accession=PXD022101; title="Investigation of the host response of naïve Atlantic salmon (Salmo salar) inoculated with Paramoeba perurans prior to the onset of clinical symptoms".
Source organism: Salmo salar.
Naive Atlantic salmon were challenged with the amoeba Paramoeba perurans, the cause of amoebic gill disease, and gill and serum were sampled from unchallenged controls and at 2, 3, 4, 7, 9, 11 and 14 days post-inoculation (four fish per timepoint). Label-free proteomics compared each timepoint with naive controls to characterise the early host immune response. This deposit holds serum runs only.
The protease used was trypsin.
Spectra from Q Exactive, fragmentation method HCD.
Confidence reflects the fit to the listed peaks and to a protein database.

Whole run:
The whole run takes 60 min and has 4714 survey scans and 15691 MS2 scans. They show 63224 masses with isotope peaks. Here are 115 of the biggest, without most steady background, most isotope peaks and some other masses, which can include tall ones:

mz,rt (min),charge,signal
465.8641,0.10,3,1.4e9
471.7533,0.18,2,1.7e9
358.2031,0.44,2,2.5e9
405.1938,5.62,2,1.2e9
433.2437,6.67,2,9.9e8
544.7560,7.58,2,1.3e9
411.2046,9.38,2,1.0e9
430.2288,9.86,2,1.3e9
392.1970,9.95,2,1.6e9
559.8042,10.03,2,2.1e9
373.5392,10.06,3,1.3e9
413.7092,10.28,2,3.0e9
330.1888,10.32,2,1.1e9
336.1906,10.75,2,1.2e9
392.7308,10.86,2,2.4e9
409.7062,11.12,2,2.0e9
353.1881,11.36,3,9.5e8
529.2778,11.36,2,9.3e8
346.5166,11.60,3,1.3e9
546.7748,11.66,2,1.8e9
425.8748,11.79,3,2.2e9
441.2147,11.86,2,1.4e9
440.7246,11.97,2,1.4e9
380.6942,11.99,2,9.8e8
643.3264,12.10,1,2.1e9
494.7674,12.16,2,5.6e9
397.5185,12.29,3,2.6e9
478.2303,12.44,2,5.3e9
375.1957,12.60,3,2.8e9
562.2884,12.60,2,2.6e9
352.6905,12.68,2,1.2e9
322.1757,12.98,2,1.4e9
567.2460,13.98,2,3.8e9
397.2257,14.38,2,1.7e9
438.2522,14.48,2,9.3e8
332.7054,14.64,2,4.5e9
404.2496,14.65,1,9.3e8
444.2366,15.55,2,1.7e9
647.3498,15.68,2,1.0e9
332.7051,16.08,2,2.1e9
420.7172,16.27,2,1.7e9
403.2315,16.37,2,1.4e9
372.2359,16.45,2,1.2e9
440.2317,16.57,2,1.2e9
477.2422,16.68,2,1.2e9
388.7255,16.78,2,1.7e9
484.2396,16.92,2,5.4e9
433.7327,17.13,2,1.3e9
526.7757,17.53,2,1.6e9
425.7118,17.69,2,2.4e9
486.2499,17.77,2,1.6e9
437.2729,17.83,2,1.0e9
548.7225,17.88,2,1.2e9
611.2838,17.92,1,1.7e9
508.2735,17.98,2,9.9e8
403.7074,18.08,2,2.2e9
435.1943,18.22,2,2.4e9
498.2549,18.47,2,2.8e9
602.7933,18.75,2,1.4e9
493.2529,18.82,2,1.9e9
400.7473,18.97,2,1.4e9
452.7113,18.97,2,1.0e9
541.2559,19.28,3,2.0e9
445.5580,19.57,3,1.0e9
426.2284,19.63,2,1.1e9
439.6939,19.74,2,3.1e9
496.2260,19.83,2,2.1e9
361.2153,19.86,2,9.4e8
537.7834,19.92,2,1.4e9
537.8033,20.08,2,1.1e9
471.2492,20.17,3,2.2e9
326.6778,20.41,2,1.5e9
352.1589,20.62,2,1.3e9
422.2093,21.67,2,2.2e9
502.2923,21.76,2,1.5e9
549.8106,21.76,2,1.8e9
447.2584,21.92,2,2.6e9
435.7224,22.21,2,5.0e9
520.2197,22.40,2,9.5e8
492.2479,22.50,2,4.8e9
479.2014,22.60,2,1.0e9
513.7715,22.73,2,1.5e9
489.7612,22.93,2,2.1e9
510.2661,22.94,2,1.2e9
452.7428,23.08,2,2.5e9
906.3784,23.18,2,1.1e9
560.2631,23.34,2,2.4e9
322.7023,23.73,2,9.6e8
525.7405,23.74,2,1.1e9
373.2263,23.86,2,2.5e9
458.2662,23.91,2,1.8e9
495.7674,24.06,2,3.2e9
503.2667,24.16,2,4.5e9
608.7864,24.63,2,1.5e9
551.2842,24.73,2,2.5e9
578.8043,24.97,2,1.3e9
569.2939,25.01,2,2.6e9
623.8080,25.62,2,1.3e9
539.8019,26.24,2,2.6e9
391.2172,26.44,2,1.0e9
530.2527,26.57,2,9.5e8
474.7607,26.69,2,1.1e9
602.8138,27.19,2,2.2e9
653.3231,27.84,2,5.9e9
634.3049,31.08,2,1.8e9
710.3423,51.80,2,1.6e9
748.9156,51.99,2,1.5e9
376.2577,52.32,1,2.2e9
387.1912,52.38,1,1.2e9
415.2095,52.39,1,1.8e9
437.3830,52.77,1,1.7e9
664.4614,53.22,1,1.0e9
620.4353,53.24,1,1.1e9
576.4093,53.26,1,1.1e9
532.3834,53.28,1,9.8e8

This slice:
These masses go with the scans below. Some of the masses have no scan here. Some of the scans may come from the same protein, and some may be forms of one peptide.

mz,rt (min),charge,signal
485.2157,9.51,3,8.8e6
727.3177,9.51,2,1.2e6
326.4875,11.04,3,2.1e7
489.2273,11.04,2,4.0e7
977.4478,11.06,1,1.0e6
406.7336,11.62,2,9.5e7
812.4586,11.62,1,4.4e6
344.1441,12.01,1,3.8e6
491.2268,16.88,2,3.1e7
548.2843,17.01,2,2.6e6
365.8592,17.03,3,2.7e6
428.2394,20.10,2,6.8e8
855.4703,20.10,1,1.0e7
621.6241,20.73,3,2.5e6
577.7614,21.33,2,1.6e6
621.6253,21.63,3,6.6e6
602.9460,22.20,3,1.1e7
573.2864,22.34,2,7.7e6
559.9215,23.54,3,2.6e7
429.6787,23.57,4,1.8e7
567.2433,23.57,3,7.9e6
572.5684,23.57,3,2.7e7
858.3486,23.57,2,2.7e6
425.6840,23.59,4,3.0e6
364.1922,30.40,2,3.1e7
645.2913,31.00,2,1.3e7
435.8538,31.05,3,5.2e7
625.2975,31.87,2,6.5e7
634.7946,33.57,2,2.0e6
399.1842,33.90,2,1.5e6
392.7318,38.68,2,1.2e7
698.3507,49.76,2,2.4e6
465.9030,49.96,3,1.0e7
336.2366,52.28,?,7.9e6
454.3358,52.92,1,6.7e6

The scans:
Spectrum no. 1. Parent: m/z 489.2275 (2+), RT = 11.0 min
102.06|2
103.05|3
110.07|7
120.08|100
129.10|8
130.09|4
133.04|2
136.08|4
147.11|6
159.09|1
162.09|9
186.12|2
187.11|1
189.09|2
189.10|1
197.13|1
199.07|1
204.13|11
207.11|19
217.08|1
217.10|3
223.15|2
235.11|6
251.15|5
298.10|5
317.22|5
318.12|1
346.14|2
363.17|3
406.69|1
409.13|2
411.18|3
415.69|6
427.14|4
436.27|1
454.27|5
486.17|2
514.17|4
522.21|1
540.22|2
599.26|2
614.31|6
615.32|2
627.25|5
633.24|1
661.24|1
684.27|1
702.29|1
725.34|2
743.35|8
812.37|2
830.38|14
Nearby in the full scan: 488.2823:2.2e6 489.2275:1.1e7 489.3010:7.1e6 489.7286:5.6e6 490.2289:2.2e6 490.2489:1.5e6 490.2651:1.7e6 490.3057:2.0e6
What it could be: {"FSEC(+57.02)HLGK": "99%"}
Interpreted peaks: 102.06 is E immonium; 110.07 is H immonium; 120.08 is F immonium; 129.10 is y1-H2O; 130.09 is y1-NH3; 133.04 is C(cam) immonium; 147.11 is y1; 186.12 is y2-H2O; 187.11 is y2-NH3; 189.09 is internal-SE-CO; 199.07 is internal-SE-H2O; 204.13 is y2; 207.11 is a2; 217.08 is internal-SE; 217.10 is b2-H2O; 223.15 is internal-HL-CO; 235.11 is b2; 251.15 is internal-HL; 298.10 is internal-C(+57.02)H; 317.22 is y3; 346.14 is b3-H2O; 363.17 is y6-H2O²⁺; 406.69 is y7-H2O²⁺; 409.13 is internal-EC(+57.02)H-H2O; 411.18 is internal-C(+57.02)HL; 415.69 is y7²⁺; 427.14 is internal-EC(+57.02)H; 436.27 is y4-H2O; 454.27 is y4; 514.17 is internal-SEC(+57.02)H; 540.22 is internal-EC(+57.02)HL; 614.31 is y5; 633.24 is a5; 661.24 is b5; 725.34 is y6-H2O; 743.35 is y6; 812.37 is y7-H2O; 830.38 is y7

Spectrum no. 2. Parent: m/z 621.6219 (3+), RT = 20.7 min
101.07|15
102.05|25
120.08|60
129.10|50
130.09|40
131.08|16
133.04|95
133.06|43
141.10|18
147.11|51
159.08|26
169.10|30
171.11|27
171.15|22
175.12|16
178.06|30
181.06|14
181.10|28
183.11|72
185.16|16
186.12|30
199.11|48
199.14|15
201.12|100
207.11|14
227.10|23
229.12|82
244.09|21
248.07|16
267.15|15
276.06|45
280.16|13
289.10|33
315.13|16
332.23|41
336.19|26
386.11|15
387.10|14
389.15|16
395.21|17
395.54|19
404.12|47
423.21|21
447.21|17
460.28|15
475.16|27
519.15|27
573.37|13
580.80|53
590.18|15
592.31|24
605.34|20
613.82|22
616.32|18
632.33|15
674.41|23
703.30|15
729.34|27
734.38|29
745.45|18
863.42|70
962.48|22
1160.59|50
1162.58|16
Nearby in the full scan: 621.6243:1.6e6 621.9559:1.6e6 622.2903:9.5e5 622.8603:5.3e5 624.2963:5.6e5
What it could be: {"IDC(+57.02)QDAPTVEEC(+57.02)IK(+57.02)K": "90%"}
Interpreted peaks: 101.07 is Q immonium; 102.05 is E immonium; 129.10 is y1-H2O; 130.09 is y1-NH3; 133.04 is C(cam) immonium; 147.11 is y1; 201.12 is a2; 229.12 is b2; 315.13 is internal-QDA; 332.23 is y2; 389.15 is b3; 404.12 is internal-DC(+57.02)Q; 423.21 is y6-H2O²⁺; 475.16 is internal-C(+57.02)QDA; 519.15 is internal-DC(+57.02)QD; 580.80 is y9²⁺; 605.34 is y4; 616.32 is y10²⁺; 729.34 is y12-NH3²⁺; 734.38 is y5; 863.42 is y6; 962.48 is y7; 1160.59 is y9

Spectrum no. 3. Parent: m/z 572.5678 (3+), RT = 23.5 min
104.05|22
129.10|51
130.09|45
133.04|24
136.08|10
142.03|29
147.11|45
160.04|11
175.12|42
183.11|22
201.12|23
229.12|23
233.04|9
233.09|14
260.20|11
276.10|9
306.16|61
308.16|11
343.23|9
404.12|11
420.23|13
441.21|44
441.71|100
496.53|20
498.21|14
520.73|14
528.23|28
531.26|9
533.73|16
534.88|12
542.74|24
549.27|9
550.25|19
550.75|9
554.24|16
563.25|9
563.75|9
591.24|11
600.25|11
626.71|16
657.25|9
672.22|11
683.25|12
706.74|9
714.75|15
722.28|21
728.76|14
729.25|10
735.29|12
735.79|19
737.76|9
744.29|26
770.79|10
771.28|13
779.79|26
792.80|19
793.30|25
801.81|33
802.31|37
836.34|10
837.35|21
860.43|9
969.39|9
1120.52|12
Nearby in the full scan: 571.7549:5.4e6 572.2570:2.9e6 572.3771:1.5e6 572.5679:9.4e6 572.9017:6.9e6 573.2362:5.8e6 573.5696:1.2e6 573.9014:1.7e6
What it could be: {"IDC(+57.02)QDAPTVEEC(+57.02)IK and a calcium ion in place of two protons (+37.947 Da), position not fixed by the fragments": "90%"}
Interpreted peaks: 129.10 is y1-H2O; 130.09 is y1-NH3; 133.04 is C(cam) immonium; 147.11 is y1; 201.12 is a2; 229.12 is b2; 260.20 is y2; 404.12 is internal-DC(+57.02)Q; 420.23 is y3; 496.53 is y12³⁺; 531.26 is y4-H2O; 534.88 is y13³⁺; 549.27 is y4; 591.24 is y10-H2O²⁺; 600.25 is y10²⁺; 735.29 is y12-H2O²⁺; 735.79 is y12-NH3²⁺; 744.29 is y12²⁺; 792.80 is y13-H2O²⁺; 793.30 is y13-NH3²⁺; 801.81 is y13²⁺; 802.31 is y13²⁺ isotope; 860.43 is y7-H2O

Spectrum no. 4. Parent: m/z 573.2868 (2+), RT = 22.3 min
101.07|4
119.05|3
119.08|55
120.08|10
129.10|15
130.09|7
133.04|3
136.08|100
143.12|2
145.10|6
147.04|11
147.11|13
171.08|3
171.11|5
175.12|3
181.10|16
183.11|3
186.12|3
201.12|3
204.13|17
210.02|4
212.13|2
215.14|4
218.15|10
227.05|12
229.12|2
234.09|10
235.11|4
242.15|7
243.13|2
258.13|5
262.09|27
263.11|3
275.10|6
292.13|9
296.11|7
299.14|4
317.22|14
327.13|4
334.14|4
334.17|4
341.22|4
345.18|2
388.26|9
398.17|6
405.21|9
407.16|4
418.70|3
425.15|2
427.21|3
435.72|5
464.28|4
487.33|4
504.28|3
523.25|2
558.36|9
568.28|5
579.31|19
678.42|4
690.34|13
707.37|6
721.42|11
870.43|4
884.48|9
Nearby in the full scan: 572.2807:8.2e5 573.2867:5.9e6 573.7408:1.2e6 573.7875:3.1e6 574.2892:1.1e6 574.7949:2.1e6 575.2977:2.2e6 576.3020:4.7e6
What it could be: {"TC(+57.02)YYAVAVAK": "99%"}
Interpreted peaks: 129.10 is y1-H2O; 130.09 is y1-NH3; 133.04 is C(cam) immonium; 136.08 is Y immonium; 143.12 is internal-AV-CO; 147.11 is y1; 171.11 is internal-AV; 201.12 is y2-NH3; 218.15 is y2; 234.09 is a2; 235.11 is internal-YA; 242.15 is internal-AVA; 262.09 is b2; 299.14 is internal-YY-CO; 317.22 is y3; 327.13 is internal-YY; 341.22 is internal-AVAV; 388.26 is y4; 398.17 is internal-YYA; 405.21 is internal-YAVA; 425.15 is b3; 487.33 is y5; 558.36 is y6; 721.42 is y7; 884.48 is y8

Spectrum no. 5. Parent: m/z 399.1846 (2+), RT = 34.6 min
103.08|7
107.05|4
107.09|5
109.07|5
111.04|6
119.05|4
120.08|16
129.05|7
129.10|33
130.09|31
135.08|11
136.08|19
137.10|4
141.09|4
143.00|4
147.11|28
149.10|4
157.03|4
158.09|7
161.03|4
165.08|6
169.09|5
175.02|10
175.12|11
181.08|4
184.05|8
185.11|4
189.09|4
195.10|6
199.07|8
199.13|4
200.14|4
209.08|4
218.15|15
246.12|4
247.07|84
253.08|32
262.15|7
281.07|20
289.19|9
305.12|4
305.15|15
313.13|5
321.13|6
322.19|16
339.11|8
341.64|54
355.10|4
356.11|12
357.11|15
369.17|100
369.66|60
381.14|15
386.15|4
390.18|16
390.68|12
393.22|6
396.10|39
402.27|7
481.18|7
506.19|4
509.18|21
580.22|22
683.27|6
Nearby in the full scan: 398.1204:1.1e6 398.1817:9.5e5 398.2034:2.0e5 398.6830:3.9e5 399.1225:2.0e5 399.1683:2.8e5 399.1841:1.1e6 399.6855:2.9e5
What it could be: {"C(+39.99)HDLAAK": "75%", "another sequence or form": "25%"}
Interpreted peaks: 129.10 is y1-H2O; 130.09 is y1-NH3; 147.11 is y1; 200.14 is y2-H2O; 218.15 is y2; 253.08 is a2; 281.07 is b2; 289.19 is y3; 390.18 is parent-H2O²⁺; 396.10 is b3; 402.27 is y4; 481.18 is a4; 509.18 is b4; 580.22 is b5

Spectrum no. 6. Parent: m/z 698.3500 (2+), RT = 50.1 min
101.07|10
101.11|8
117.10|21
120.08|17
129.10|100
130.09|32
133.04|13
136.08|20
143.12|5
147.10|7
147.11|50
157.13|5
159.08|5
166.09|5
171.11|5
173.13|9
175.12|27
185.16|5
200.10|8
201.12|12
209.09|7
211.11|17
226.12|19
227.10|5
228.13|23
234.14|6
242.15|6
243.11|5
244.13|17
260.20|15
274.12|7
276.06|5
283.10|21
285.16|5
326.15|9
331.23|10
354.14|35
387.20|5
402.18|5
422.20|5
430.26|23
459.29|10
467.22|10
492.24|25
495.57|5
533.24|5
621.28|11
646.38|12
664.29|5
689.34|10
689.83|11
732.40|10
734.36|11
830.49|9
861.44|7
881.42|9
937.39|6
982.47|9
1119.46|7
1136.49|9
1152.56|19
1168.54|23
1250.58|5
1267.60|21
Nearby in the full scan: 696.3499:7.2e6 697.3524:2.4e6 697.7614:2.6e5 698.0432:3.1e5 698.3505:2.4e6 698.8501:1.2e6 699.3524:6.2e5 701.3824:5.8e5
What it could be: {"KDGSFEC(+57.02)IQAIK": "99%"}
Interpreted peaks: 101.07 is Q immonium; 101.11 is a1; 120.08 is F immonium; 129.10 is y1-H2O; 130.09 is y1-NH3; 133.04 is C(cam) immonium; 147.11 is y1; 226.12 is b2-H2O; 227.10 is b2-NH3; 244.13 is b2; 260.20 is y2; 331.23 is y3; 402.18 is internal-C(+57.02)IQ; 459.29 is y4; 533.24 is b9²⁺; 664.29 is b6; 689.34 is parent-H2O²⁺; 689.83 is parent-NH3²⁺; 732.40 is y6; 861.44 is y7; 1119.46 is b10-NH3; 1136.49 is b10; 1152.56 is y10; 1250.58 is y11-NH3; 1267.60 is y11
Probable co-eluting peptide: VQGETFLSTEER, 2+, precursor 698.34. Ions: 175.12 is y1; 228.13 is b2; 285.16 is b3; 621.28 is y5; 734.36 is y6; 1168.54 is y10

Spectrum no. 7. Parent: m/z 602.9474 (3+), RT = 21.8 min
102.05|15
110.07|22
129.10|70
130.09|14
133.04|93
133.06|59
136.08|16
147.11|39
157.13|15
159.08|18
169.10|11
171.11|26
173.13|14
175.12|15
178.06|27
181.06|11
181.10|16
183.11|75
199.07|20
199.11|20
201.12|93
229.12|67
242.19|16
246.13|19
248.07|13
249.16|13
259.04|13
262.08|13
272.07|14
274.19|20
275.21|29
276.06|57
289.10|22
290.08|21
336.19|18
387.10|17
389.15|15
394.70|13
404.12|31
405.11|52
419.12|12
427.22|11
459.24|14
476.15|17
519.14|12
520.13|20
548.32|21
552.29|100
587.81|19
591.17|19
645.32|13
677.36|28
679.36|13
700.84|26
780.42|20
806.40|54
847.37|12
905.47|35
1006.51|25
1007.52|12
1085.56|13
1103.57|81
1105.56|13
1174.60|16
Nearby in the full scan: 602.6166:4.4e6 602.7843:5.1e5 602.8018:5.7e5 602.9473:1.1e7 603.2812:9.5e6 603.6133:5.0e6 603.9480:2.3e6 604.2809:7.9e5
Compared with scan 2, the neutral mass is about 56.02 Da lighter. Shared peaks include scan 2's b2, b3 and y1.
What it could be: {"IDC(+57.02)Q(+0.98)DAPTVEEC(+57.02)IKK": "95%"}
Interpreted peaks: 102.05 is E immonium; 129.10 is y1-H2O; 130.09 is y1-NH3; 133.04 is C(cam) immonium; 147.11 is y1; 169.10 is internal-AP; 171.11 is internal-PT-CO; 181.10 is internal-PT-H2O; 199.11 is internal-PT; 201.12 is a2; 229.12 is b2; 242.19 is internal-IK; 248.07 is internal-DC(+57.02)-CO; 262.08 is internal-C(+57.02)Q(+0.98)-CO; 275.21 is y2; 276.06 is internal-DC(+57.02); 290.08 is internal-C(+57.02)Q(+0.98); 389.15 is b3; 394.70 is y6-H2O²⁺; 405.11 is internal-DC(+57.02)Q(+0.98); 419.12 is internal-EEC(+57.02); 427.22 is internal-PTVE; 520.13 is internal-DC(+57.02)Q(+0.98)D; 548.32 is y4; 552.29 is y9²⁺; 587.81 is y10²⁺; 645.32 is y11²⁺; 677.36 is y5; 700.84 is y12-H2O²⁺; 806.40 is y6; 847.37 is y14²⁺; 905.47 is y7; 1085.56 is y9-H2O; 1103.57 is y9; 1174.60 is y10

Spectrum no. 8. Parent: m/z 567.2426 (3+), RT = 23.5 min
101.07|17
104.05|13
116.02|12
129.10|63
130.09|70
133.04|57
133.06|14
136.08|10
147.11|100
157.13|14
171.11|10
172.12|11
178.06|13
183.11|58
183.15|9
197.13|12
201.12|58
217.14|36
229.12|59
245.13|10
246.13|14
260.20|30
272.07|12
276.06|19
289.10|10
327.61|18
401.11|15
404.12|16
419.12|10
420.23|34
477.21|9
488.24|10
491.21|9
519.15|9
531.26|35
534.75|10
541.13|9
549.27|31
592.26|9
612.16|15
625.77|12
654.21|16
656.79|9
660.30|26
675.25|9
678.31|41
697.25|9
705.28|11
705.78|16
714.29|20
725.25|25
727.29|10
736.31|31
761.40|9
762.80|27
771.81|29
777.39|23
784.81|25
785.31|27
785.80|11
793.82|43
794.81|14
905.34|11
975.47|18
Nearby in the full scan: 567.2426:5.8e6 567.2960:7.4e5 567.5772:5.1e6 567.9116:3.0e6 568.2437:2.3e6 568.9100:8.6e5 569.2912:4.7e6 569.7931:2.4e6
Compared with scan 3, this peptide measures about 15.98 Da lighter. Shared peaks include that scan's b2, y1, y2, y3 and y4. Shifted by that mass, divided by the ion's charge: that scan's y10²⁺ to 592.26, y12²⁺ to 736.31, y13²⁺ to 793.82.
What it could be: {"IDC(+57.02)QDAPTVEEC(+57.02)IK, carrying a sodium ion in place of a proton (+21.982 Da) at an undetermined site": "90%"}
Interpreted peaks: 101.07 is Q immonium; 129.10 is y1-H2O; 130.09 is y1-NH3; 133.04 is C(cam) immonium; 147.11 is y1; 201.12 is a2; 229.12 is b2; 260.20 is y2; 276.06 is internal-DC(+57.02); 289.10 is internal-C(+57.02)Q; 401.11 is internal-EEC(+57.02)-H2O; 404.12 is internal-DC(+57.02)Q; 419.12 is internal-EEC(+57.02); 420.23 is y3; 488.24 is y8²⁺; 531.26 is y4-H2O; 541.13 is internal-DC(+57.02)QD(+21.98); 549.27 is y4; 592.26 is y10²⁺; 654.21 is b5; 660.30 is y5-H2O; 678.31 is y5; 697.25 is a6; 725.25 is b6; 727.29 is y12-H2O²⁺; 736.31 is y12²⁺; 777.39 is y6; 784.81 is y13-H2O²⁺; 785.31 is y13-NH3²⁺; 793.82 is y13²⁺; 905.34 is b8-H2O; 975.47 is y8

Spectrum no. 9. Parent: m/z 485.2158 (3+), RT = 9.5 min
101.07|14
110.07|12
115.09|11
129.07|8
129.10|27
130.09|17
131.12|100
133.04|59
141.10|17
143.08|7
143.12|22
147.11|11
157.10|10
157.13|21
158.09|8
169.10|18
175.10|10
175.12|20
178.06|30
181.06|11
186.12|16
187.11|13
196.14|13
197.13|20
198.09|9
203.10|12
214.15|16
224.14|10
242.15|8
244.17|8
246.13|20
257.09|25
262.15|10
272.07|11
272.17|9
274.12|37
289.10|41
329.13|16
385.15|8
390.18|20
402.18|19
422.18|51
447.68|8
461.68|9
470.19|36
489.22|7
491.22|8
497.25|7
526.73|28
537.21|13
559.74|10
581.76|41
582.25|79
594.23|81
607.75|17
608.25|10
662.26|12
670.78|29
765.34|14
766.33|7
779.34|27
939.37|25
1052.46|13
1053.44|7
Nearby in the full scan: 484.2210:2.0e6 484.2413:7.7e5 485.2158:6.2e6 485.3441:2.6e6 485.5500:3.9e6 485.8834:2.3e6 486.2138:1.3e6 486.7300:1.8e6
What it could be: {"LC(+57.02)QLC(+57.02)K(+57.02)GDC(+57.02)SR": "90%"}
Interpreted peaks: 101.07 is Q immonium; 133.04 is C(cam) immonium; 158.09 is y1-NH3; 175.12 is y1; 214.15 is internal-QL-CO; 242.15 is internal-QL; 246.13 is a2; 262.15 is y2; 274.12 is b2; 289.10 is internal-C(+57.02)Q; 385.15 is b3-NH3; 390.18 is y6²⁺; 402.18 is b3; 422.18 is y3; 461.68 is y7-NH3²⁺; 470.19 is y7²⁺; 497.25 is b4-H2O; 526.73 is y8²⁺; 537.21 is y4; 581.76 is y9-H2O²⁺; 582.25 is y9-NH3²⁺; 594.23 is y5; 662.26 is y10-NH3²⁺; 670.78 is y10²⁺; 779.34 is y6; 939.37 is y7; 1052.46 is y8

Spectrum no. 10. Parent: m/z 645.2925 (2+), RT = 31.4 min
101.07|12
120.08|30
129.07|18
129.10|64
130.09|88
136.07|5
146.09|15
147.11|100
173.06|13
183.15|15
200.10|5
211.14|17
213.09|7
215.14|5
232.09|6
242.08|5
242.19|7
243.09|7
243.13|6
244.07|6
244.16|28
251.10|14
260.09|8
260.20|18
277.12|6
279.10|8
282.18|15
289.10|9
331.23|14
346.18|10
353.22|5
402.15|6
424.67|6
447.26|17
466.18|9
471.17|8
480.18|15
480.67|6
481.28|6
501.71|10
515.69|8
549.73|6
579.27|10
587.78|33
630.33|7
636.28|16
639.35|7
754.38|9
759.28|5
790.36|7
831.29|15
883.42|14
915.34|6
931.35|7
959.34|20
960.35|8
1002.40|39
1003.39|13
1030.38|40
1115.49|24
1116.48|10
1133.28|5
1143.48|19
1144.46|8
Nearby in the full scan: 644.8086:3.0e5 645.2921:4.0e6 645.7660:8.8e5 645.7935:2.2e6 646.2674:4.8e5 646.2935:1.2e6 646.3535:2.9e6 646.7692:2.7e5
Relative to scan 6, this peptide measures about 106.12 Da lighter. The peaks in common include that scan's y1, y2 and y3.
What it could be: {"DGSFEC(+57.02)IQAIK, carrying a sodium ion in place of a proton (+21.982 Da) at an undetermined site": "90%"}
Interpreted peaks: 101.07 is Q immonium; 120.08 is F immonium; 129.10 is y1-H2O; 130.09 is y1-NH3; 147.11 is y1; 173.06 is b2; 200.10 is internal-QA; 232.09 is a3; 242.08 is b3-H2O; 242.19 is y2-H2O; 260.09 is b3; 260.20 is y2; 331.23 is y3; 579.27 is y10-NH3²⁺; 587.78 is y10²⁺; 831.29 is b7; 883.42 is y7; 1143.48 is b10

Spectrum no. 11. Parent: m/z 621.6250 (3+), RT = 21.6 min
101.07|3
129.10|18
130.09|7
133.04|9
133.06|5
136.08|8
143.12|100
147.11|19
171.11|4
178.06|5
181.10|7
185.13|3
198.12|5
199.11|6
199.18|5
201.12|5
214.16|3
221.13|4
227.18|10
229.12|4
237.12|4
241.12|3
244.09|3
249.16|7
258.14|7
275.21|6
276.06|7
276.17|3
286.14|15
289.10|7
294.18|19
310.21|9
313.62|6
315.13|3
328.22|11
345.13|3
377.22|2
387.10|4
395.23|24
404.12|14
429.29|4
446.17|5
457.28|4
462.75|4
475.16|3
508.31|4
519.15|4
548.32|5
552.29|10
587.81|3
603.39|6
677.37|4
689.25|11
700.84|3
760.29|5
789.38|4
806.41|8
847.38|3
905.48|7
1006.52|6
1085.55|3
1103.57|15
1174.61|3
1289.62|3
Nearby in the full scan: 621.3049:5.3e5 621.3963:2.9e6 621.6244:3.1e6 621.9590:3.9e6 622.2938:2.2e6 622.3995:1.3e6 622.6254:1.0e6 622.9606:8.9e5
Against scan 7, this peptide measures about 56.03 Da heavier. Shared peaks include scan 7's y4, y5, y6, y7, y9, y9²⁺, y10 and y10²⁺.
What it could be: {"(+57.02)-IDC(+57.02)QDAPTVEEC(+57.02)IKK": "85%", "another sequence or form": "15%"}
Interpreted peaks: 101.07 is Q immonium; 129.10 is y1-H2O; 130.09 is y1-NH3; 133.04 is C(cam) immonium; 143.12 is a1; 147.11 is y1; 171.11 is b1; 181.10 is internal-PT-H2O; 199.11 is internal-PT; 201.12 is internal-TV; 229.12 is internal-VE; 244.09 is internal-QD; 258.14 is a2; 275.21 is y2; 276.06 is internal-DC(+57.02); 286.14 is b2; 289.10 is internal-C(+57.02)Q; 315.13 is internal-QDA; 404.12 is internal-DC(+57.02)Q; 446.17 is b3; 475.16 is internal-C(+57.02)QDA; 519.15 is internal-DC(+57.02)QD; 548.32 is y4; 552.29 is y9²⁺; 587.81 is y10²⁺; 677.37 is y5; 689.25 is b5; 700.84 is y12-NH3²⁺; 760.29 is b6; 789.38 is y13²⁺; 806.41 is y6; 905.48 is y7; 1006.52 is y8; 1103.57 is y9; 1174.61 is y10

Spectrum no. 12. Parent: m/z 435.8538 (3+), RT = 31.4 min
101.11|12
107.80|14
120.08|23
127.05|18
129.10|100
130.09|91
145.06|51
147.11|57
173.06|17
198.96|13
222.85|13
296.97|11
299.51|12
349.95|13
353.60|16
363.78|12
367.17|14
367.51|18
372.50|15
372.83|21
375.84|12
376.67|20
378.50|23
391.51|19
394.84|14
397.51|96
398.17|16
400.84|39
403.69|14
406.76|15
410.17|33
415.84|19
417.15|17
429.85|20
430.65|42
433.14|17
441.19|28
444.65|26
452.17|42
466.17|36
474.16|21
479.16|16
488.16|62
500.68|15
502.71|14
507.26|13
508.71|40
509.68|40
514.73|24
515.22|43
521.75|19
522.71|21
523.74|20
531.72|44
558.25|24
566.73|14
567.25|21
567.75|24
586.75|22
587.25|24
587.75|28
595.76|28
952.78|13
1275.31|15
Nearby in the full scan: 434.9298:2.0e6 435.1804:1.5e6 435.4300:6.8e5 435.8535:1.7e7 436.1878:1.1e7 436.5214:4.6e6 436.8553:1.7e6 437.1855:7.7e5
What it could be: {"DGSFEC(+57.02)IQAIK with a calcium ion in place of two protons (+37.947 Da); the site is not settled": "40%", "another sequence or form": "60%"}
Interpreted peaks: 101.11 is K immonium; 120.08 is F immonium; 129.10 is y1-H2O; 130.09 is y1-NH3; 145.06 is a2; 147.11 is y1; 173.06 is b2; 378.50 is y9³⁺; 397.51 is y10³⁺; 429.85 is parent-H2O³⁺; 441.19 is y7-H2O²⁺; 514.73 is y8-H2O²⁺; 515.22 is y8-NH3²⁺; 558.25 is y9-H2O²⁺; 567.25 is y9²⁺; 567.75 is y9²⁺ isotope; 586.75 is y10-H2O²⁺; 587.25 is y10-NH3²⁺; 587.75 is y10-NH3²⁺ isotope; 595.76 is y10²⁺

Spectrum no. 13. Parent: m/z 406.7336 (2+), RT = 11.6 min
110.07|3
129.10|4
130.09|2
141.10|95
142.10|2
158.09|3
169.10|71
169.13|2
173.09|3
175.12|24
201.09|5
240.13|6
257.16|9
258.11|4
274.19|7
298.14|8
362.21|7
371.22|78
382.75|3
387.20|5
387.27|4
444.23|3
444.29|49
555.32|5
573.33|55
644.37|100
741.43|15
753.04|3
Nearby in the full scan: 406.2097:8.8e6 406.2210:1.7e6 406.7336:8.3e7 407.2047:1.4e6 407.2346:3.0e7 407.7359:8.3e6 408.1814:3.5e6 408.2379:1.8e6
What it could be: {"APAEGIVR": "99%"}
Interpreted peaks: 141.10 is a2; 158.09 is y1-NH3; 169.10 is b2; 173.09 is internal-AE-CO; 175.12 is y1; 201.09 is internal-AE; 240.13 is b3; 257.16 is y2-NH3; 258.11 is internal-AEG; 274.19 is y2; 298.14 is internal-PAE; 362.21 is y7-H2O²⁺; 371.22 is y7²⁺; 387.27 is y3; 444.29 is y4; 555.32 is y5-H2O; 573.33 is y5; 644.37 is y6; 741.43 is y7

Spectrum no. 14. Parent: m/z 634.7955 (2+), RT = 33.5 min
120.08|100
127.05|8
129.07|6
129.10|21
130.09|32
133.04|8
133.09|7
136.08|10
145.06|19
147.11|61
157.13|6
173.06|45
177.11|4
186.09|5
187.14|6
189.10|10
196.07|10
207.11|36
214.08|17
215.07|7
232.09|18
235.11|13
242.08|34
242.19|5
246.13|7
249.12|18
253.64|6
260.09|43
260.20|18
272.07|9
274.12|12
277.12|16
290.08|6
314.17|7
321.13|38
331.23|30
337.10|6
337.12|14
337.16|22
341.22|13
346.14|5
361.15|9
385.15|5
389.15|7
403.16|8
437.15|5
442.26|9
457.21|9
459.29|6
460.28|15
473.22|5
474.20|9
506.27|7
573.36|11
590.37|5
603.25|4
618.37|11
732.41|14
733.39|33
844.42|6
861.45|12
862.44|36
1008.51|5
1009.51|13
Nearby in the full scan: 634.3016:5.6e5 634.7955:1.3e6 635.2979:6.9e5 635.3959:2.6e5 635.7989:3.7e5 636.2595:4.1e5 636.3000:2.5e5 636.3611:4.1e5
Against scan 10, this peptide measures about 20.99 Da lighter. Shared peaks include that scan's b2, b3, y1, y2 and y3. Moved by the same mass: that scan's y7 to 862.44.
What it could be: {"DGSFEC(+57.02)IQ(+0.98)AIK": "98%"}
Interpreted peaks: 120.08 is F immonium; 129.10 is y1-H2O; 130.09 is y1-NH3; 133.04 is C(cam) immonium; 145.06 is a2; 147.11 is y1; 173.06 is b2; 207.11 is internal-SF-CO; 232.09 is a3; 235.11 is internal-SF; 242.08 is b3-H2O; 242.19 is y2-H2O; 246.13 is internal-C(+57.02)I-CO; 249.12 is internal-FE-CO; 260.09 is b3; 260.20 is y2; 272.07 is internal-EC(+57.02)-H2O; 274.12 is internal-C(+57.02)I; 277.12 is internal-FE; 290.08 is internal-EC(+57.02); 314.17 is internal-IQ(+0.98)A; 331.23 is y3; 385.15 is internal-EC(+57.02)I-H2O; 389.15 is b4-H2O; 403.16 is internal-EC(+57.02)I; 437.15 is internal-FEC(+57.02); 442.26 is y4-H2O; 460.28 is y4; 474.20 is internal-C(+57.02)IQ(+0.98)A; 573.36 is y5; 733.39 is y6; 844.42 is y7-H2O; 862.44 is y7; 1009.51 is y8

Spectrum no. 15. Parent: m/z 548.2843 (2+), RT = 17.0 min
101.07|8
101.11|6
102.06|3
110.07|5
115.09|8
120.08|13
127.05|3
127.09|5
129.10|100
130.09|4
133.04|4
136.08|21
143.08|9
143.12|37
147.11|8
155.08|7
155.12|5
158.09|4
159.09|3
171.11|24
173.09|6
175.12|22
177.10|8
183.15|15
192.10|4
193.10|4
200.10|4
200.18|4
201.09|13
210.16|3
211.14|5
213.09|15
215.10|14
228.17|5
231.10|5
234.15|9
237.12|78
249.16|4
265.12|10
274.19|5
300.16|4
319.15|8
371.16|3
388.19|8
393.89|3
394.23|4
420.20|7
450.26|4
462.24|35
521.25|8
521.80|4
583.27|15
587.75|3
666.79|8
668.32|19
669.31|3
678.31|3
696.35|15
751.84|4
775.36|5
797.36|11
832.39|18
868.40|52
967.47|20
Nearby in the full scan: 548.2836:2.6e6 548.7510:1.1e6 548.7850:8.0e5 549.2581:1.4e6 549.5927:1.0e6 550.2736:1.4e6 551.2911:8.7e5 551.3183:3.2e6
What it could be: {"KVAEFSC(+57.02)VR": "99%"}
Interpreted peaks: 101.11 is a1; 102.06 is E immonium; 120.08 is F immonium; 133.04 is C(cam) immonium; 158.09 is y1-NH3; 175.12 is y1; 200.18 is a2; 210.16 is b2-H2O; 211.14 is b2-NH3; 228.17 is b2; 274.19 is y2; 300.16 is internal-VAE; 521.25 is y4; 668.32 is y5; 797.36 is y6; 868.40 is y7; 967.47 is y8

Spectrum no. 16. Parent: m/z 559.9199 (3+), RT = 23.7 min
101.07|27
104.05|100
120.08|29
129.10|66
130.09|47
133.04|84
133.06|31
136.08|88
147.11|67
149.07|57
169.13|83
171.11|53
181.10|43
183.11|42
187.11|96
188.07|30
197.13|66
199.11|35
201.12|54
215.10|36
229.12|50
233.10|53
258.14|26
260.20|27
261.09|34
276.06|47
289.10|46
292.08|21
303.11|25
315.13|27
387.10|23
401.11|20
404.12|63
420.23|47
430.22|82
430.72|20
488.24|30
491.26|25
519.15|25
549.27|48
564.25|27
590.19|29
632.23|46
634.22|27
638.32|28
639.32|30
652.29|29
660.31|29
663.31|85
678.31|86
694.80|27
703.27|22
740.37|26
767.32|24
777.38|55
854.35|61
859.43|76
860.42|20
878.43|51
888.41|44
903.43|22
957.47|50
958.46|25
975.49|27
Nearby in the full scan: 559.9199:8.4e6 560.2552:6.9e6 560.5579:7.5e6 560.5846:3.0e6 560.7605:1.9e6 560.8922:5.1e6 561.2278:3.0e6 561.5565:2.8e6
Against scan 8, this peptide measures about 21.97 Da lighter. Shared peaks include that scan's y1, y2, y3, y4, y5, y6, y8 and y8²⁺. Moved by the same mass: that scan's b5 to 632.23, b6 to 703.27.
What it could be: {"IDC(+57.02)QDAPTVEEC(+57.02)IK": "99%"}
Interpreted peaks: 101.07 is Q immonium; 129.10 is y1-H2O; 130.09 is y1-NH3; 133.04 is C(cam) immonium; 147.11 is y1; 201.12 is a2; 229.12 is b2; 260.20 is y2; 315.13 is internal-QDA; 404.12 is internal-DC(+57.02)Q; 420.23 is y3; 430.72 is y7-H2O²⁺; 488.24 is y8²⁺; 519.15 is internal-DC(+57.02)QD; 549.27 is y4; 632.23 is b5; 678.31 is y5; 703.27 is b6; 777.38 is y6; 860.42 is y7-H2O; 878.43 is y7; 957.47 is y8-H2O; 958.46 is y8-NH3; 975.49 is y8

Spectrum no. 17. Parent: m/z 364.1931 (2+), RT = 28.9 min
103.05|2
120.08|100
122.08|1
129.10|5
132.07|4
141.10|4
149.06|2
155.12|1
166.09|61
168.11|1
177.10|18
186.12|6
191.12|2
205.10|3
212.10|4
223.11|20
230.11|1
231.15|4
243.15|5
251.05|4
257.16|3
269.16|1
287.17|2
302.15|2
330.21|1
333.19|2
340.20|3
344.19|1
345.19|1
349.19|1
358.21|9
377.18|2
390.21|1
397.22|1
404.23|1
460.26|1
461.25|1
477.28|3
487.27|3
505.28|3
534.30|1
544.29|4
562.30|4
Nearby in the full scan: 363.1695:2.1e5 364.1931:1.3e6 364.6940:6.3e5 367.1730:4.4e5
What it could be: {"KGTAFGF": "98%"}
Interpreted peaks: 120.08 is F immonium; 166.09 is y1; 168.11 is b2-H2O; 186.12 is b2; 205.10 is y2-H2O; 212.10 is internal-GTA-H2O; 223.11 is y2; 230.11 is internal-GTA; 269.16 is b3-H2O; 287.17 is b3; 330.21 is a4; 340.20 is b4-H2O; 358.21 is b4; 377.18 is internal-GTAF; 477.28 is a5; 487.27 is b5-H2O; 505.28 is b5; 534.30 is a6; 544.29 is b6-H2O; 562.30 is b6

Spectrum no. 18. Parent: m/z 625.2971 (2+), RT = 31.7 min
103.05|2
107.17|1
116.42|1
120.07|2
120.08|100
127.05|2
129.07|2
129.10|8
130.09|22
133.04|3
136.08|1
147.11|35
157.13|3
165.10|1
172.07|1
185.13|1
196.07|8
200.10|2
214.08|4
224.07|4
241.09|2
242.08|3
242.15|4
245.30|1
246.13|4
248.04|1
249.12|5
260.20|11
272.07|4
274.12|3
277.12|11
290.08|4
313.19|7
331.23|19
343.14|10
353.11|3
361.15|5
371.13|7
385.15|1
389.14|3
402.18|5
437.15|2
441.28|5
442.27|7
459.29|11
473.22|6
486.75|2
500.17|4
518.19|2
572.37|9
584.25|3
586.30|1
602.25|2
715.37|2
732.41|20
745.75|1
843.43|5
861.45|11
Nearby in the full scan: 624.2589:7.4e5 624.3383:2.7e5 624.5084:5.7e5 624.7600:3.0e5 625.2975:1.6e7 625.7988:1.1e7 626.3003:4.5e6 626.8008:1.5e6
Compared with scan 14, this peptide measures about 19.00 Da lighter. The peaks in common include that scan's y1, y2 and y3.
What it could be: {"D(-18.01)GSFEC(+57.02)IQAIK": "60%", "DGS(-18.01)FEC(+57.02)IQAIK": "25%"}
Localization is not certain.
Interpreted peaks (top candidate): 120.08 is F immonium; 127.05 is a2; 129.10 is y1-H2O; 130.09 is y1-NH3; 133.04 is C(cam) immonium; 147.11 is y1; 157.13 is internal-AI-CO; 185.13 is internal-AI; 200.10 is internal-QA; 214.08 is a3; 224.07 is b3-H2O; 242.08 is b3; 242.15 is internal-IQ; 246.13 is internal-C(+57.02)I-CO; 249.12 is internal-FE-CO; 260.20 is y2; 272.07 is internal-EC(+57.02)-H2O; 274.12 is internal-C(+57.02)I; 277.12 is internal-FE; 290.08 is internal-EC(+57.02); 313.19 is internal-IQA; 331.23 is y3; 361.15 is a4; 371.13 is b4-H2O; 389.14 is b4; 402.18 is internal-C(+57.02)IQ; 437.15 is internal-FEC(+57.02); 441.28 is y4-H2O; 442.27 is y4-NH3; 459.29 is y4; 500.17 is b5-H2O; 518.19 is b5; 572.37 is y5; 732.41 is y6; 843.43 is y7-H2O; 861.45 is y7

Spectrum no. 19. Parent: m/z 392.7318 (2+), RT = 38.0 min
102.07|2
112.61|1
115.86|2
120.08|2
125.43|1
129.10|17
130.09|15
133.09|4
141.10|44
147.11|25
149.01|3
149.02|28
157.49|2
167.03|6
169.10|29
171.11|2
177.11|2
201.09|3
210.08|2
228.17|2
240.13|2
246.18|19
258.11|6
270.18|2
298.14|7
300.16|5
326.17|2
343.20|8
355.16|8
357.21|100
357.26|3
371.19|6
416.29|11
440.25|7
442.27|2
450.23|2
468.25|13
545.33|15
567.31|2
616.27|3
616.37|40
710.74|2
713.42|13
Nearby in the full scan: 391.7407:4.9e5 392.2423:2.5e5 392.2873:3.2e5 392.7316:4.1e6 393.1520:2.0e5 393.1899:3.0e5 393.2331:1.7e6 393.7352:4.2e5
What it could be: {"APAEGIVK": "99%"}
Interpreted peaks: 129.10 is y1-H2O; 130.09 is y1-NH3; 141.10 is a2; 147.11 is y1; 169.10 is b2; 171.11 is internal-GI; 201.09 is internal-AE; 228.17 is y2-H2O; 240.13 is b3; 246.18 is y2; 258.11 is internal-AEG; 270.18 is internal-GIV; 298.14 is internal-PAE; 300.16 is internal-EGI; 355.16 is internal-PAEG; 357.21 is y7²⁺; 371.19 is internal-AEGI; 416.29 is y4; 468.25 is internal-PAEGI; 545.33 is y5; 567.31 is internal-PAEGIV; 616.37 is y6; 713.42 is y7

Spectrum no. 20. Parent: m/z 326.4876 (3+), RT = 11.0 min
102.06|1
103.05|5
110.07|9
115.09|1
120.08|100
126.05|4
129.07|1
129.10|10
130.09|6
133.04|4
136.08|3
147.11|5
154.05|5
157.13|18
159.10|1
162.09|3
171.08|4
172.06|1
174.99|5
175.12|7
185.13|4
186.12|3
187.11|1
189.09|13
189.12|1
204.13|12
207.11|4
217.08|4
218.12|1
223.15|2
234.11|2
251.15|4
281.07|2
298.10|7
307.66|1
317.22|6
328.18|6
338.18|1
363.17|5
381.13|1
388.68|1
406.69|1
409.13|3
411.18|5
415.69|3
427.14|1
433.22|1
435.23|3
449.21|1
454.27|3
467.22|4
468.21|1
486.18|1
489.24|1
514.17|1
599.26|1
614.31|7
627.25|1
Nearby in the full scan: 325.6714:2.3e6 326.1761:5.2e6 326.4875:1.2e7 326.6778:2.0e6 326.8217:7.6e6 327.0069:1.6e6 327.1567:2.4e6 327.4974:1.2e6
The same neutral mass as scan 1, in a different charge state and at about the same time. Shared peaks include scan 1's y1, y2, y3, y4, y5 and y7²⁺.
What it could be: {"FSEC(+57.02)HLGK": "99%"}
Interpreted peaks: 102.06 is E immonium; 110.07 is H immonium; 120.08 is F immonium; 129.10 is y1-H2O; 130.09 is y1-NH3; 133.04 is C(cam) immonium; 147.11 is y1; 186.12 is y2-H2O; 187.11 is y2-NH3; 189.09 is internal-SE-CO; 204.13 is y2; 207.11 is a2; 217.08 is internal-SE; 223.15 is internal-HL-CO; 251.15 is internal-HL; 298.10 is internal-C(+57.02)H; 307.66 is y5²⁺; 317.22 is y3; 363.17 is y6-H2O²⁺; 406.69 is y7-H2O²⁺; 409.13 is internal-EC(+57.02)H-H2O; 411.18 is internal-C(+57.02)HL; 415.69 is y7²⁺; 427.14 is internal-EC(+57.02)H; 454.27 is y4; 514.17 is internal-SEC(+57.02)H; 614.31 is y5

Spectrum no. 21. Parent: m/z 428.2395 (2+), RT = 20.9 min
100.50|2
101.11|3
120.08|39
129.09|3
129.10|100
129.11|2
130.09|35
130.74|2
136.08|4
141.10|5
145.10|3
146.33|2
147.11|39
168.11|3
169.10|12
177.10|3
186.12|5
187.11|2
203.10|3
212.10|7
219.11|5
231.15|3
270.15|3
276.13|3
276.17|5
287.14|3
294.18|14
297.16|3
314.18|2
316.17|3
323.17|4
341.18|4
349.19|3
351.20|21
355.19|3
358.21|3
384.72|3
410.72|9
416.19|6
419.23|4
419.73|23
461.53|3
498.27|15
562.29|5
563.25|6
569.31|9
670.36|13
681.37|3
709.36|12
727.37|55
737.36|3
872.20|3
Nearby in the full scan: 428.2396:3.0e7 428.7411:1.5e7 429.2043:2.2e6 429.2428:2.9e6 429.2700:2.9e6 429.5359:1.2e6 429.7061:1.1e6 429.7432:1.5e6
Relative to scan 17, the neutral mass is about 128.09 Da heavier. Recurring here: that scan's b2, b4 and b6. Shifted by that mass: scan 17's y1 to 294.18 (y2 here), y2 to 351.20 (y3 here).
What it could be: {"KGTAFGFK": "99%"}
Interpreted peaks: 101.11 is a1; 120.08 is F immonium; 129.10 is y1-H2O; 130.09 is y1-NH3; 147.11 is y1; 168.11 is b2-H2O; 169.10 is b2-NH3; 186.12 is b2; 219.11 is internal-AF; 270.15 is b3-NH3; 276.13 is internal-AFG; 276.17 is y2-H2O; 294.18 is y2; 341.18 is b4-NH3; 351.20 is y3; 355.19 is b7²⁺; 358.21 is b4; 419.23 is parent-H2O²⁺; 419.73 is parent-NH3²⁺; 498.27 is y4; 562.29 is b6; 569.31 is y5; 670.36 is y6; 681.37 is a7; 709.36 is b7; 727.37 is y7

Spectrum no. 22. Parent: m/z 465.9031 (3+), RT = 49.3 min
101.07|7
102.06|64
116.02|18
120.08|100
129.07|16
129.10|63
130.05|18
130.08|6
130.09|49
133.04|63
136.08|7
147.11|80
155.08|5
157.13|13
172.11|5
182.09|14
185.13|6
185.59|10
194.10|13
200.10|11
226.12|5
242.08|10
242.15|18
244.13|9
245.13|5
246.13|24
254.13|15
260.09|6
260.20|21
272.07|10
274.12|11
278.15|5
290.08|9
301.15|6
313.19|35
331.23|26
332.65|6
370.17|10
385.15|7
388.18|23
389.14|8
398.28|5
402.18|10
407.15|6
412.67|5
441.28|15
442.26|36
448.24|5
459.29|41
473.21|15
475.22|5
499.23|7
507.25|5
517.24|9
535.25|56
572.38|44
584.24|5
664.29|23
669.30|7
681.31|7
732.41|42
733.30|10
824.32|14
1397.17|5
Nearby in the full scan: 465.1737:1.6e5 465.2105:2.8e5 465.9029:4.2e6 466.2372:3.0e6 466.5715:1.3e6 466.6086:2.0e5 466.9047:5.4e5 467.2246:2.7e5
The same neutral mass as scan 6, in a different charge state. Shared peaks include scan 6's b2, b6, y1, y2, y3, y4 and y6.
What it could be: {"KDGSFEC(+57.02)IQAIK": "99%"}
Interpreted peaks: 101.07 is Q immonium; 102.06 is E immonium; 120.08 is F immonium; 129.10 is y1-H2O; 130.09 is y1-NH3; 133.04 is C(cam) immonium; 147.11 is y1; 157.13 is internal-AI-CO; 172.11 is internal-QA-CO; 185.13 is internal-AI; 185.59 is b4-H2O²⁺; 200.10 is internal-QA; 226.12 is b2-H2O; 242.08 is internal-DGS-H2O; 242.15 is internal-IQ; 244.13 is b2; 246.13 is internal-C(+57.02)I-CO; 260.09 is internal-DGS; 260.20 is y2; 272.07 is internal-EC(+57.02)-H2O; 274.12 is internal-C(+57.02)I; 290.08 is internal-EC(+57.02); 301.15 is b3; 313.19 is internal-IQA; 331.23 is y3; 332.65 is b6²⁺; 370.17 is b4-H2O; 388.18 is b4; 402.18 is internal-C(+57.02)IQ; 407.15 is internal-DGSF; 412.67 is b7²⁺; 441.28 is y4-H2O; 442.26 is y4-NH3; 459.29 is y4; 473.21 is internal-C(+57.02)IQA; 517.24 is b5-H2O; 535.25 is b5; 572.38 is y5; 664.29 is b6; 732.41 is y6; 824.32 is b7

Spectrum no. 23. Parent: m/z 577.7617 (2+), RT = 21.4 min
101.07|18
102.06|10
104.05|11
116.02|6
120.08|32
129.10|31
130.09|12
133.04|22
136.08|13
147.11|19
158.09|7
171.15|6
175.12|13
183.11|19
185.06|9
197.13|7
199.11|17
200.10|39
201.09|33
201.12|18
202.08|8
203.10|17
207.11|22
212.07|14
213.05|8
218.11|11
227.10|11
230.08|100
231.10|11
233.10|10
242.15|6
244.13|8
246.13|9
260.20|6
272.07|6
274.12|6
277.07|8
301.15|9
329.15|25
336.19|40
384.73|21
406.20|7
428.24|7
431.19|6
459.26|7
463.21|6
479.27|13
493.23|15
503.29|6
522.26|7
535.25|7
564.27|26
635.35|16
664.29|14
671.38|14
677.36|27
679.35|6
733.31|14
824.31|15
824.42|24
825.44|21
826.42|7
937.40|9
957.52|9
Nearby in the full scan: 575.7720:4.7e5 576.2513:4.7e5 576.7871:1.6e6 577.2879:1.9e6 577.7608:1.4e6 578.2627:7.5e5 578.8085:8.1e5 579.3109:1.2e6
Against scan 6, the neutral mass is about 241.18 Da lighter. Recurring here: that scan's b2 and b6. Shifted by that mass: that scan's y4 to 218.11 (y2 here).
What it could be: {"KDGSFEC(+57.02)IQA": "90%"}
Interpreted peaks: 101.07 is Q immonium; 102.06 is E immonium; 120.08 is F immonium; 133.04 is C(cam) immonium; 200.10 is y2-H2O; 201.09 is y2-NH3; 218.11 is y2; 227.10 is b2-NH3; 244.13 is b2; 301.15 is b3; 535.25 is b5; 664.29 is b6; 937.40 is b8

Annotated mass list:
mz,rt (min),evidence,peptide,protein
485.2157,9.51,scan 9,LC(+57.02)QLC(+57.02)K(+57.02)GDC(+57.02)SR,tf1 (or a close relative)
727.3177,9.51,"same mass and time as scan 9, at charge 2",LC(+57.02)QLC(+57.02)K(+57.02)GDC(+57.02)SR,tf1 (or a close relative)
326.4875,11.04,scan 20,FSEC(+57.02)HLGK,a variant or close relative of tf1
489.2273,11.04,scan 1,FSEC(+57.02)HLGK,a variant or close relative of tf1
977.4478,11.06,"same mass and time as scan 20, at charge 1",FSEC(+57.02)HLGK,a variant or close relative of tf1
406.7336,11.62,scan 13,APAEGIVR,a variant or close relative of tf1
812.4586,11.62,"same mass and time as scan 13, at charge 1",APAEGIVR,a variant or close relative of tf1
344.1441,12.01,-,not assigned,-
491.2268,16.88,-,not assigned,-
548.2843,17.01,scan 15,KVAEFSC(+57.02)VR,tf1 (or a close relative)
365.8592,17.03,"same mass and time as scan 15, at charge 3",KVAEFSC(+57.02)VR,tf1 (or a close relative)
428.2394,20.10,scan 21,KGTAFGFK,tf1 (or a close relative)
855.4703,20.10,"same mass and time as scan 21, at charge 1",KGTAFGFK,tf1 (or a close relative)
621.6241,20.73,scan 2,IDC(+57.02)QDAPTVEEC(+57.02)IK(+57.02)K,a variant or close relative of tf1
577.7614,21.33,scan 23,KDGSFEC(+57.02)IQA,tf1 (or a close relative)
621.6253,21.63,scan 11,(+57.02)-IDC(+57.02)QDAPTVEEC(+57.02)IKK,a variant or close relative of tf1
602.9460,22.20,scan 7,IDC(+57.02)Q(+0.98)DAPTVEEC(+57.02)IKK,a variant or close relative of tf1
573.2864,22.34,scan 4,TC(+57.02)YYAVAVAK,tf1 (or a close relative)
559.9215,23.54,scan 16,IDC(+57.02)QDAPTVEEC(+57.02)IK,a variant or close relative of tf1
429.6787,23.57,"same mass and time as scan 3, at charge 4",IDC(+57.02)QDAPTVEEC(+57.02)IK with a calcium ion in place of two protons (+37.947 Da) (unlocalised),a variant or close relative of tf1
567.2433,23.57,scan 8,IDC(+57.02)QDAPTVEEC(+57.02)IK with a sodium ion in place of a proton (+21.982 Da); the site is not settled,a variant or close relative of tf1
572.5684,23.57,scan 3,"IDC(+57.02)QDAPTVEEC(+57.02)IK plus a calcium ion in place of two protons (+37.947 Da), site not determined",a variant or close relative of tf1
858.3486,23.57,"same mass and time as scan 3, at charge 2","IDC(+57.02)QDAPTVEEC(+57.02)IK and a calcium ion in place of two protons (+37.947 Da), position not fixed by the fragments",a variant or close relative of tf1
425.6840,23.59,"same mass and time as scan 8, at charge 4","IDC(+57.02)QDAPTVEEC(+57.02)IK, carrying a sodium ion in place of a proton (+21.982 Da) at an undetermined site",a variant or close relative of tf1
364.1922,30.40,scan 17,KGTAFGF,tf1 (or a close relative)
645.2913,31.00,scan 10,DGSFEC(+57.02)IQAIK + a sodium ion in place of a proton (+21.982 Da) (site open),tf1 (or a close relative)
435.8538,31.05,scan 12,DGSFEC(+57.02)IQAIK with a calcium ion in place of two protons (+37.947 Da) (unlocalised) (only a guess),"tf1 (or a close relative), if the peptide is right"
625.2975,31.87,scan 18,D(-18.01)GSFEC(+57.02)IQAIK (site uncertain),tf1 (or a close relative)
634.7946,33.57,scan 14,DGSFEC(+57.02)IQ(+0.98)AIK,tf1 (or a close relative)
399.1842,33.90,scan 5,C(+39.99)HDLAAK (uncertain),"tf1 (or a close relative), if the peptide is right"
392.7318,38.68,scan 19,APAEGIVK,tf1 (or a close relative)
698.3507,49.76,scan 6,KDGSFEC(+57.02)IQAIK,tf1 (or a close relative)
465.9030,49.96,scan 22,KDGSFEC(+57.02)IQAIK,tf1 (or a close relative)
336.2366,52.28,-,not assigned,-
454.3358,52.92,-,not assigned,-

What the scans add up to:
- Scans 1, 2, 3, 4, 6, 7, 8, 9, 10, 11, 13, 14, 15, 16, 17, 18, 19, 20, 21, 22 and 23: 13 peptides of Serotransferrin-1 (tf1, P80426) or of its close relatives. Scans 5 and 12 may belong here too.